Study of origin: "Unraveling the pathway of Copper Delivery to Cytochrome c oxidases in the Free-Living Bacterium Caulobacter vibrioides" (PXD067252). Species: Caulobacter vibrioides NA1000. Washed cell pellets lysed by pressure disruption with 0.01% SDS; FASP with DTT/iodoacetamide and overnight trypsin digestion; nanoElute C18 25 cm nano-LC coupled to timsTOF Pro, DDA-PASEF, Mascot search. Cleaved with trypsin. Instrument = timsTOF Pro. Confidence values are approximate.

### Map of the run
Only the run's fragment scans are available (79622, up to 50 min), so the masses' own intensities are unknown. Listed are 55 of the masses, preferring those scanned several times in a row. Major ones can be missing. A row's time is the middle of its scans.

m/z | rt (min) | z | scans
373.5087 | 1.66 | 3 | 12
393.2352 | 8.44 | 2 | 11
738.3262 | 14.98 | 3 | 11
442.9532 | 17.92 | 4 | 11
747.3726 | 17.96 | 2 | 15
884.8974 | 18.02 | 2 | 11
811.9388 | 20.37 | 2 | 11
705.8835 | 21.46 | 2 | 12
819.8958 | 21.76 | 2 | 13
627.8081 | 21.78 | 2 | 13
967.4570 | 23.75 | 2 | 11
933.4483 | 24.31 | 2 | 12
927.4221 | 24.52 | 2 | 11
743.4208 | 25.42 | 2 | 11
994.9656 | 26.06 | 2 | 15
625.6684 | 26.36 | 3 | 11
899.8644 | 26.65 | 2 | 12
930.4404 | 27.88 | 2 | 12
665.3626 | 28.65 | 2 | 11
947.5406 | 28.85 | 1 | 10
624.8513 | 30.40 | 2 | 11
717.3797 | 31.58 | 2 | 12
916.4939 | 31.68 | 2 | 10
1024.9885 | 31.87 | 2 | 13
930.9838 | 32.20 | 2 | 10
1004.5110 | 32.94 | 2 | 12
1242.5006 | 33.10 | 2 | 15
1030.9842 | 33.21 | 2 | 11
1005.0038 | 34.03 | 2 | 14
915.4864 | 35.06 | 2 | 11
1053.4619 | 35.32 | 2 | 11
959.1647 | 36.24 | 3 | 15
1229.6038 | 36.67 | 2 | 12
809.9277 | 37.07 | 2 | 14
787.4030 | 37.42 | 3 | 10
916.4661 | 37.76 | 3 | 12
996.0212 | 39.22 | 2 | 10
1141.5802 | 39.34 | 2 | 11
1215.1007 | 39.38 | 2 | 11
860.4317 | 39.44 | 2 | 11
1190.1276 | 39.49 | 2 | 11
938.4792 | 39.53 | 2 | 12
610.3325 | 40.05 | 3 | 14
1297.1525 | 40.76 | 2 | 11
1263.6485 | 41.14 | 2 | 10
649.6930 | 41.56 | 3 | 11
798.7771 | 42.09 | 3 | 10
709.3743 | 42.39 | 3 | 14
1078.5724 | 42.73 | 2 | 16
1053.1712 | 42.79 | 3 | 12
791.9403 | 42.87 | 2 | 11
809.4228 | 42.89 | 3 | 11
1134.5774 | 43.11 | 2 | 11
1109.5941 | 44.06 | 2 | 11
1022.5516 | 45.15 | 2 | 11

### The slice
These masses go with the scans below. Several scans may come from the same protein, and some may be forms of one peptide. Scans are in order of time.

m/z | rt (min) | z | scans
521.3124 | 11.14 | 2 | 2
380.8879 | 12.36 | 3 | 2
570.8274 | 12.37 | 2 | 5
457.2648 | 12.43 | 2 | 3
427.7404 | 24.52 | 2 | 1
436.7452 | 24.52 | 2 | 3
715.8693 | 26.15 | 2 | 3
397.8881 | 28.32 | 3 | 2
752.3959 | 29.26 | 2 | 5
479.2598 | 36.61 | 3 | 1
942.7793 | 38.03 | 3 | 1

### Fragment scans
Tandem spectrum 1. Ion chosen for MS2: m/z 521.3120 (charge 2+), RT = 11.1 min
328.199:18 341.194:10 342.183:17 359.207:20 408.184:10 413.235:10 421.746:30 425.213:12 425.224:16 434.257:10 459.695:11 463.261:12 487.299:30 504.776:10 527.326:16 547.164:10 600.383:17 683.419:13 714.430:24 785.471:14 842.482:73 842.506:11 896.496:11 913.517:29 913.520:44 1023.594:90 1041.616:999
Matched peaks: 328.199 b4 | 341.194 y3-H2O | 342.183 y3-NH3 | 359.207 y3 | 413.235 y8-NH3 2+ | 421.746 y8 2+ | 425.213 b5-NH3 | 434.257 b9 2+ | 487.299 y4 | 600.383 y5 | 683.419 b7 | 714.430 y6 | 785.471 y7 | 842.482 y8 | 896.496 y9-NH3 | 913.520 y9 | 1041.616 parent
Potential peptides:
  KAGANLKPSR, 0.99
Protein: PaaI-family thioesterase (CCNA_03760, A0A0H3CE86)

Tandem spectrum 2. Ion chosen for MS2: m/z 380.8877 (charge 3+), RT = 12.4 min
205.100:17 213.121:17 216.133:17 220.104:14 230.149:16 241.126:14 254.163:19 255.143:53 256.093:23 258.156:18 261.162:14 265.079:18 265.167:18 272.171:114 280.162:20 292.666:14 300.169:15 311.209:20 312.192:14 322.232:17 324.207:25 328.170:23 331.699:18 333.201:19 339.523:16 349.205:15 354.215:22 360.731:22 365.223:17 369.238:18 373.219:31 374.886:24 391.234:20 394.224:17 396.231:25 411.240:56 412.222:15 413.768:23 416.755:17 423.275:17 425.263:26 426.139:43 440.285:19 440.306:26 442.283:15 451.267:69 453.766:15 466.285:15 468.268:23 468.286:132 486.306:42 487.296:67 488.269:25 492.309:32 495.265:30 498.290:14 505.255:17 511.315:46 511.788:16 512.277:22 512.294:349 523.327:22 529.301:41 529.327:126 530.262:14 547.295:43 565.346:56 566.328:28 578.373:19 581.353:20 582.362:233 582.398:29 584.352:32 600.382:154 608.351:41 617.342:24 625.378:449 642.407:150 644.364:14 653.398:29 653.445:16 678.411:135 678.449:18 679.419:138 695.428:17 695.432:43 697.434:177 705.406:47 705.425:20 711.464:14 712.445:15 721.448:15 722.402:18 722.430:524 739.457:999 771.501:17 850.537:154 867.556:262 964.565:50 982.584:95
Matched peaks: 241.126 b5-H2O 2+ | 254.163 y2-H2O | 255.143 y2-NH3 | 256.093 b3-H2O | 258.156 int. TR | 265.167 y4 2+ | 272.171 y2 | 312.192 int. PLT | 374.886 parent-H2O 3+ | 411.240 y3-NH3 | 511.315 y4-H2O | 512.294 y4-NH3 | 529.327 y4 | 565.346 int. PLTRP | 625.378 y5-NH3 | 642.407 y5 | 721.448 y6-H2O | 722.430 y6-NH3 | 739.457 y6 | 850.537 y7-NH3 | 867.556 y7 | 964.565 y8-H2O | 982.584 y8
Potential peptides:
  GTDKPLTRPR, 0.99
Protein: Inosine-uridine nucleoside N-ribohydrolase (CCNA_02698, A0A0H3CBA8)

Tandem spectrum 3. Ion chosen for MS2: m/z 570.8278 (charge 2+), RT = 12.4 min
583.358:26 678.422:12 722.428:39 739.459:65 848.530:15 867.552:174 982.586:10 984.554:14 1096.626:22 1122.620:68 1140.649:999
The same neutral mass as scan 2, at another charge and at about the same time. The peaks in common include that scan's y6, y7 and y8.
Matched peaks: 722.428 y6-NH3 | 739.459 y6 | 867.552 y7 | 982.586 y8 | 1140.649 parent
Potential peptides:
  GTDKPLTRPR, 0.90
Protein: Inosine-uridine nucleoside N-ribohydrolase (CCNA_02698, A0A0H3CBA8)

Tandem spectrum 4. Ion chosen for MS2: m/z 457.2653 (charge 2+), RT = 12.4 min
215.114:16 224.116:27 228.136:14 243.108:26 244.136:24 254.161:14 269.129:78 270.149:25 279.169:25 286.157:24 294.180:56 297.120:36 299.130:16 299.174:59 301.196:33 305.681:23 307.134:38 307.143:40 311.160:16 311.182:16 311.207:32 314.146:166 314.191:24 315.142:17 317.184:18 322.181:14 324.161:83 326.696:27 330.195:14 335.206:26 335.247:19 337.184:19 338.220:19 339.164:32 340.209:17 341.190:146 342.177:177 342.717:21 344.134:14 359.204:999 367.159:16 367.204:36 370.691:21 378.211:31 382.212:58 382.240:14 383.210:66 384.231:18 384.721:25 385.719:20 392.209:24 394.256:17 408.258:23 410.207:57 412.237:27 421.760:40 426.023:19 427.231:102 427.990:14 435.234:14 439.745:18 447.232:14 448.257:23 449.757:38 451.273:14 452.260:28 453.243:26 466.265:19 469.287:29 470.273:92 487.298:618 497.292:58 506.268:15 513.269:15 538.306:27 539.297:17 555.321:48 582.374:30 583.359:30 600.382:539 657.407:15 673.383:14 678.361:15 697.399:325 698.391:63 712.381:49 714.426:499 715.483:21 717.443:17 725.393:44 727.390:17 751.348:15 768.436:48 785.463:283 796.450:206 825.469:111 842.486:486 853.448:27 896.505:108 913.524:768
Relative to scan 1, this peptide measures about 128.09 Da lighter. Shared peaks include scan 1's y3, y4, y5, y6, y7 and y8. Shifted by that mass: scan 1's b7 to 555.321 (b6 here).
Matched peaks: 228.136 int. NL | 243.108 int. GAN | 297.120 b4-NH3 | 299.174 int. ANL | 314.146 b4 | 326.696 b7 2+ | 341.190 y3-H2O | 342.177 y3-NH3 | 359.204 y3 | 384.231 y7-H2O 2+ | 384.721 y7-NH3 2+ | 410.207 b5-NH3 | 427.231 b5 | 448.257 parent-H2O 2+ | 469.287 y4-H2O | 470.273 y4-NH3 | 487.298 y4 | 555.321 b6 | 582.374 y5-H2O | 583.359 y5-NH3 | 600.382 y5 | 697.399 y6-NH3 | 714.426 y6 | 768.436 y7-NH3 | 785.463 y7 | 842.486 y8 | 913.524 parent
Potential peptides:
  AGANLKPSR, 0.99
Protein: PaaI-family thioesterase (CCNA_03760, A0A0H3CE86)

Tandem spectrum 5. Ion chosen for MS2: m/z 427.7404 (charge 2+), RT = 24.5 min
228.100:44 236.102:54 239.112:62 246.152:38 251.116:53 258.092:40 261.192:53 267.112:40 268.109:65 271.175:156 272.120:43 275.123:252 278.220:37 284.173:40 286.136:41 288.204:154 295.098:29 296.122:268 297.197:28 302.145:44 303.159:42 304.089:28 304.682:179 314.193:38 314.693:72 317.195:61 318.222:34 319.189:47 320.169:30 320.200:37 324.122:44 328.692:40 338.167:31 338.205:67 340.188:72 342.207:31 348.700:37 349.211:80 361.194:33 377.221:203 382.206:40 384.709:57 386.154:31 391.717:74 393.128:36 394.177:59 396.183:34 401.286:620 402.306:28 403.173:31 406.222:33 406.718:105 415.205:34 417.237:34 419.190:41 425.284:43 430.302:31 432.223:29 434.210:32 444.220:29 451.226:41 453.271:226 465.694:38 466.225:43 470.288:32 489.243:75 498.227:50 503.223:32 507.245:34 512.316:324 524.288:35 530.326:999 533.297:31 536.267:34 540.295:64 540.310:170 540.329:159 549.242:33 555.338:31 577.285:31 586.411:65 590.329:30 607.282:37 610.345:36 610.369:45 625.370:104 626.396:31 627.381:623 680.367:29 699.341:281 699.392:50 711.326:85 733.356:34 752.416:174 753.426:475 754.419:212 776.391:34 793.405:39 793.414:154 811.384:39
Matched peaks: 228.100 b3 | 271.175 y2-NH3 | 288.204 y2 | 296.122 int. S(-h2o)PE | 314.193 y5 2+ | 340.188 y6-NH3 2+ | 348.700 y6 2+ | 377.221 y7 2+ | 401.286 y3 | 453.271 int. PELL | 512.316 y4-H2O | 530.326 y4 | 610.345 y5-NH3 | 627.381 y5 | 680.367 b7 | 753.426 y7
Potential peptides:
  TGS(-h2o)PELLR, 0.85
Protein: Riboflavin biosynthesis protein (CCNA_00740, A0A0H3C659)

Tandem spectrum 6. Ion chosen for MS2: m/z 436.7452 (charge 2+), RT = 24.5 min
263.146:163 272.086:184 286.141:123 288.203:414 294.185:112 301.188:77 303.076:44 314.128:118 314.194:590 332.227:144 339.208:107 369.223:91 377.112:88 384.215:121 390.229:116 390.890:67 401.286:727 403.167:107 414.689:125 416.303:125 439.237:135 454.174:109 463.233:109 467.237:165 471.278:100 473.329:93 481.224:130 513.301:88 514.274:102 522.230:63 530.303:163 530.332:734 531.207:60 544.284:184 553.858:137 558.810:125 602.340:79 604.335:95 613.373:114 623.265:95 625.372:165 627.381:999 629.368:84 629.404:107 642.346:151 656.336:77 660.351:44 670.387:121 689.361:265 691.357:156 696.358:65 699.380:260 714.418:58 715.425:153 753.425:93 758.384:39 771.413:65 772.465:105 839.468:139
Against scan 5, the neutral mass is about 18.01 Da heavier. The peaks in common include that scan's y2, y3, y4, y5 and y5 2+.
Matched peaks: 288.203 y2 | 314.194 y5 2+ | 401.286 y3 | 513.301 y4-NH3 | 530.332 y4 | 627.381 y5 | 714.418 y6 | 753.425 y7-H2O
Potential peptides:
  TGSPELLR, 0.99
Protein: Riboflavin biosynthesis protein (CCNA_00740, A0A0H3C659)

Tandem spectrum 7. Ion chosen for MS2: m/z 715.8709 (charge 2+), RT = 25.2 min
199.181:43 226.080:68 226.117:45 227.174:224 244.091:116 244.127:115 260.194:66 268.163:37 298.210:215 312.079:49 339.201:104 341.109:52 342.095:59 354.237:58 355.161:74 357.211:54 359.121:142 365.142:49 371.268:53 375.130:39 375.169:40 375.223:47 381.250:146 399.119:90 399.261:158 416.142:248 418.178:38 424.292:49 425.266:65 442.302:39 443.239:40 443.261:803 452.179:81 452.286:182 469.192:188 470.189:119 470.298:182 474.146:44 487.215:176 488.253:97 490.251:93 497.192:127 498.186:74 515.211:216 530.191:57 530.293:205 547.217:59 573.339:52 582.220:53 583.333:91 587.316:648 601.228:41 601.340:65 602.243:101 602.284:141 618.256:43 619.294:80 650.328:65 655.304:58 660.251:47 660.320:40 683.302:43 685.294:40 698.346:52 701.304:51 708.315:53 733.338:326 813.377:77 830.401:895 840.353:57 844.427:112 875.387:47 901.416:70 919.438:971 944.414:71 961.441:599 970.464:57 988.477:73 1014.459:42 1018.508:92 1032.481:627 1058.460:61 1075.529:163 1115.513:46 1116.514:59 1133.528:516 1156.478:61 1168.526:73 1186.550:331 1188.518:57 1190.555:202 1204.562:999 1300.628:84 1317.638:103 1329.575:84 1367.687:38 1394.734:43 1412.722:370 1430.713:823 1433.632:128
Matched peaks: 199.181 a2 | 226.080 int. NE-H2O | 226.117 int. PQ | 227.174 b2 | 244.091 int. NE | 244.127 int. ATA | 298.210 b3 | 357.211 int. IATA | 371.268 a4 | 375.169 int. ATAM | 381.250 b4-H2O | 399.261 b4 | 418.178 int. TAMN | 442.302 a5 | 443.261 y4 | 452.286 b5-H2O | 470.298 b5 | 530.293 y5 | 573.339 a6 | 583.333 b6-H2O | 587.316 y6 | 601.340 b6 | 650.328 y13-H2O 2+ | 813.377 y8-NH3 | 830.401 y8 | 844.427 b8 | 944.414 y9-NH3 | 961.441 y9 | 970.464 b10-H2O | 988.477 b10 | 1014.459 y10-H2O | 1032.481 y10 | 1115.513 y11-H2O | 1116.514 y11-H2O isotope | 1133.528 y11 | 1186.550 y12-H2O | 1204.562 y12 | 1300.628 y13-NH3 | 1317.638 y13
Potential peptides:
  LIATAMNEGSPQAK, 0.99
Protein: PaaI-family thioesterase (CCNA_03760, A0A0H3CE86)

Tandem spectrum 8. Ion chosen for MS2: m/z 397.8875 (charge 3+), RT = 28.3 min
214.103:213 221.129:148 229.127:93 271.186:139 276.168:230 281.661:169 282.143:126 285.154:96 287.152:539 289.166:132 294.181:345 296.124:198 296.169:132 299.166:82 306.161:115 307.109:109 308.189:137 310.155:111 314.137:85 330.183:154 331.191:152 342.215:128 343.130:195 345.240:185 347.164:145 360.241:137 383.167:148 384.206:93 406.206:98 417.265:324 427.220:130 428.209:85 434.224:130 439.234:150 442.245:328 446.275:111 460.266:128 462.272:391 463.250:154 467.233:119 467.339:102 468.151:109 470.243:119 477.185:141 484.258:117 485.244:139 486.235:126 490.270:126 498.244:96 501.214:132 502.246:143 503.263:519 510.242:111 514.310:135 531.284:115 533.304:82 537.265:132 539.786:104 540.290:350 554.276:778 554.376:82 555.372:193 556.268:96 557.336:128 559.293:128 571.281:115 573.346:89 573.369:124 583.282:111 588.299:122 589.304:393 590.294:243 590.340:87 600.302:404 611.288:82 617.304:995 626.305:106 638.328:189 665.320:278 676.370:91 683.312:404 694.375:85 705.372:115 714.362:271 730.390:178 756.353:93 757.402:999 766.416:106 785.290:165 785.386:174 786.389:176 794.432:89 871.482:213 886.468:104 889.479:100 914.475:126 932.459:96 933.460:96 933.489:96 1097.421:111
Matched peaks: 276.168 y2-H2O | 287.152 y5-H2O 2+ | 294.181 y2 | 417.265 b3 | 462.272 y4 | 514.310 b4 | 531.284 y9-NH3 2+ | 539.786 y9 2+ | 730.390 b6 | 914.475 y8-NH3
Potential peptides:
  LFRPSEPAFK, 0.95
Protein: Riboflavin biosynthesis protein (CCNA_00740, A0A0H3C659)

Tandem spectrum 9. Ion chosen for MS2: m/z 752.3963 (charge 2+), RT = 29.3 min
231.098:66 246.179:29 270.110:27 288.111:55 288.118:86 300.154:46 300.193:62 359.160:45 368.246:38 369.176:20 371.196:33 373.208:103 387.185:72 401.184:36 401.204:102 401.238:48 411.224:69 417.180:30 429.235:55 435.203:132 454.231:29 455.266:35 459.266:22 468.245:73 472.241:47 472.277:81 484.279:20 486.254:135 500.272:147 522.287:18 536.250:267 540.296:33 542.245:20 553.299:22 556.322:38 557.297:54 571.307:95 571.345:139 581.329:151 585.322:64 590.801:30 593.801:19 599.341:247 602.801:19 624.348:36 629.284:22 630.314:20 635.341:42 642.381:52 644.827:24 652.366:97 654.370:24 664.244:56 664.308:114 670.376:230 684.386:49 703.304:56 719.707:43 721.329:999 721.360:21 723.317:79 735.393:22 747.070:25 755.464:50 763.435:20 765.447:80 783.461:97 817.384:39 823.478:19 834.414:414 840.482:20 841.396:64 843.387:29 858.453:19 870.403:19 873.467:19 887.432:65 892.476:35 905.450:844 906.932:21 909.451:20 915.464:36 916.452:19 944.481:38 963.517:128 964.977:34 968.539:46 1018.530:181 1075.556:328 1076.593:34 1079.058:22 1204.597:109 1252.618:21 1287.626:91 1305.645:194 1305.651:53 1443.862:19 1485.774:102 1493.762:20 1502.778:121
Matched peaks: 231.098 int. TE | 270.110 int. TEG-H2O | 288.118 int. TEG | 300.154 int. EGI | 300.193 b3 | 387.185 int. VTEG | 401.204 int. TEGI | 401.238 a4 | 411.224 b4-H2O | 429.235 b4 | 435.203 y3 | 468.245 b5-H2O | 486.254 b5 | 536.250 y4 | 571.345 a6 | 581.329 b6-H2O | 593.801 y11-H2O 2+ | 599.341 b6 | 602.801 y11 2+ | 642.381 a7 | 652.366 b7-H2O | 664.308 y5 | 670.376 b7 | 721.329 y6 | 755.464 a8 | 765.447 b8-H2O | 783.461 b8 | 817.384 y7-NH3 | 834.414 y7 | 840.482 b9 | 887.432 y8-H2O | 905.450 y8 | 968.539 b10 | 1018.530 y9 | 1075.556 y10 | 1204.597 y11 | 1287.626 y12-H2O | 1305.645 y12
Potential peptides:
  VVTEGIALGQTC(cam)QK, 0.99
Protein: Inosine-uridine nucleoside N-ribohydrolase (CCNA_02698, A0A0H3CBA8)
Apparently also in the isolation window: VVIGDGPQREELAEKYPEVK, 3+, precursor 752.74. Ions: 246.179 y2 | 472.277 y4 | 484.279 b5 | 635.341 y5 | 763.435 y6 | 892.476 y7 | 963.517 y8 | 1076.593 y9 | 1493.762 b14

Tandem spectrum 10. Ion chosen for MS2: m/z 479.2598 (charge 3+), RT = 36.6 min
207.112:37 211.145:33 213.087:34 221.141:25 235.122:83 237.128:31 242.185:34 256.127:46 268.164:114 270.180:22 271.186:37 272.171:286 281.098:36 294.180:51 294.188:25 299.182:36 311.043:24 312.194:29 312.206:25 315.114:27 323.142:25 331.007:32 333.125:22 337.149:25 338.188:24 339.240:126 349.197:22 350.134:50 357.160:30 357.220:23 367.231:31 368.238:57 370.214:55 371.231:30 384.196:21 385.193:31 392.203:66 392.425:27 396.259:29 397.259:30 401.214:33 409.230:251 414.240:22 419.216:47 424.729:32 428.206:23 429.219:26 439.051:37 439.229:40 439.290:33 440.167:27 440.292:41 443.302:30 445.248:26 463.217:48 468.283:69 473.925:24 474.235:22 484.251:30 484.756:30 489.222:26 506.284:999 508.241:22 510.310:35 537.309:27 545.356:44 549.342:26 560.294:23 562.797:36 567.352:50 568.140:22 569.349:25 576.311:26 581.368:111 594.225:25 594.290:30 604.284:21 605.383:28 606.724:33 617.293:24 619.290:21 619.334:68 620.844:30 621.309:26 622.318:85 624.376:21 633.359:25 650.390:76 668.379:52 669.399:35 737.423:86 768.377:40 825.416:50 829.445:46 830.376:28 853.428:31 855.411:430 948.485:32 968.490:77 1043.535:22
Matched peaks: 211.145 int. PL | 213.087 int. DP | 268.164 int. PLG | 270.180 int. LGV | 272.171 y2 | 294.180 b3-H2O | 312.194 b3 | 350.134 int. SFD | 367.231 int. PLGV | 392.203 y3-NH3 | 409.230 y3 | 428.206 y7 2+ | 463.217 int. ISFD | 468.283 b5 | 484.756 y8 2+ | 506.284 y4 | 562.797 y10 2+ | 567.352 int. PLGVIS | 581.368 b6 | 604.284 y5-NH3 | 619.334 y11 2+ | 621.309 y5 | 622.318 b12-H2O 2+ | 650.390 b7-H2O | 768.377 y6 | 855.411 y7 | 968.490 y8
Potential peptides:
  TPLGVISFDPHPR, 0.99
Protein: Riboflavin biosynthesis protein (CCNA_00740, A0A0H3C659)

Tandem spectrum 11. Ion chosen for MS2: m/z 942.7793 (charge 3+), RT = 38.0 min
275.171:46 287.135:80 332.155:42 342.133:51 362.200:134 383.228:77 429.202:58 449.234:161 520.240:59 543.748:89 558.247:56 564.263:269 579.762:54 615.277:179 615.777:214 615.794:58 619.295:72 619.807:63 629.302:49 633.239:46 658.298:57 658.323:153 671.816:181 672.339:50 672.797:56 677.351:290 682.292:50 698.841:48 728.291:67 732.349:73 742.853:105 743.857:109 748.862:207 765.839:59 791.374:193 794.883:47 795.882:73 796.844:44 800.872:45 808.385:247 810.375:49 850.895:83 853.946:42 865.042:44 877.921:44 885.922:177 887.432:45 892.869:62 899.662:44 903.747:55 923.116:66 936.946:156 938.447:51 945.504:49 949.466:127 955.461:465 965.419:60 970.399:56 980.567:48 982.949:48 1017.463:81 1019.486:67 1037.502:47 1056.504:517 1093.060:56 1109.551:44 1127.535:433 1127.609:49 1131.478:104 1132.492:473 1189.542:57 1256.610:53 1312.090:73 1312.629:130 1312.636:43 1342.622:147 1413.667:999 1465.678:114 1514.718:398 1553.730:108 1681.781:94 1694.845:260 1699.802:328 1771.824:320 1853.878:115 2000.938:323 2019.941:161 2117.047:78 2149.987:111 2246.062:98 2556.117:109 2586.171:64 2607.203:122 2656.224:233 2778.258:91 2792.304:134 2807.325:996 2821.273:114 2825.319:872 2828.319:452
Matched peaks: 275.171 y3 | 287.135 int. TGQ | 362.200 y4 | 383.228 int. PIAT | 449.234 y5 | 520.240 b5 | 564.263 y6 | 615.277 b11 2+ | 615.777 b11 2+ isotope | 619.295 y12-H2O 2+ | 658.323 b6-H2O | 671.816 b12 2+ | 677.351 y7 | 742.853 y15 2+ | 748.862 b14-H2O 2+ | 791.374 b7 | 808.385 y8 | 885.922 b17 2+ | 938.447 y9-NH3 | 955.461 y9 | 1017.463 b9 | 1056.504 y10 | 1109.551 y11-H2O | 1127.535 y11 | 1132.492 b10 | 1189.542 b22 2+ | 1312.090 b25 2+ | 1312.629 y13 | 1342.622 b12 | 1413.667 b13 | 1514.718 b14 | 1553.730 b15-H2O | 1681.781 b16-H2O | 1694.845 y17 | 1699.802 b16 | 1853.878 b18-H2O | 2000.938 b19-H2O | 2149.987 b20 | 2246.062 b21-NH3 | 2656.224 y25
Potential peptides:
  AVAYDRDPEDPIATGQATFMLDSSAGK, 0.99
Protein: PaaI-family thioesterase (CCNA_03760, A0A0H3CE86)

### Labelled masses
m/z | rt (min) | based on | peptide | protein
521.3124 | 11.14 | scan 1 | KAGANLKPSR | PaaI-family thioesterase (A0A0H3CE86)
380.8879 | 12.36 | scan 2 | GTDKPLTRPR | Inosine-uridine nucleoside N-ribohydrolase (A0A0H3CBA8)
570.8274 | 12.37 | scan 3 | GTDKPLTRPR | Inosine-uridine nucleoside N-ribohydrolase (A0A0H3CBA8)
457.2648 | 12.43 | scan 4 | AGANLKPSR | PaaI-family thioesterase (A0A0H3CE86)
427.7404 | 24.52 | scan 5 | TGS(-h2o)PELLR | Riboflavin biosynthesis protein (A0A0H3C659)
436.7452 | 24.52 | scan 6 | TGSPELLR | Riboflavin biosynthesis protein (A0A0H3C659)
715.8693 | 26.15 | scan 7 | LIATAMNEGSPQAK | PaaI-family thioesterase (A0A0H3CE86)
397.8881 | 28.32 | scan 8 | LFRPSEPAFK | Riboflavin biosynthesis protein (A0A0H3C659)
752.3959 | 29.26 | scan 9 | VVTEGIALGQTC(cam)QK | Inosine-uridine nucleoside N-ribohydrolase (A0A0H3CBA8)
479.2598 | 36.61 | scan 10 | TPLGVISFDPHPR | Riboflavin biosynthesis protein (A0A0H3C659)
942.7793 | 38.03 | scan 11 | AVAYDRDPEDPIATGQATFMLDSSAGK | PaaI-family thioesterase (A0A0H3CE86)

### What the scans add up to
- Scans 1, 4, 7 and 11: 4 peptides of PaaI-family thioesterase (CCNA_03760, A0A0H3CE86). These scans cover residues 9-22 and 119-155 of its 166 residues.
- Scans 2, 3 and 9: 2 peptides of Inosine-uridine nucleoside N-ribohydrolase (CCNA_02698, A0A0H3CBA8). These scans cover residues 67-76 and 269-282 of its 323 residues.
- Scans 5, 6, 8 and 10: 3 peptides of Riboflavin biosynthesis protein (CCNA_00740, A0A0H3C659). These scans cover residues 49-61, 63-72 and 135-142 of its 313 residues.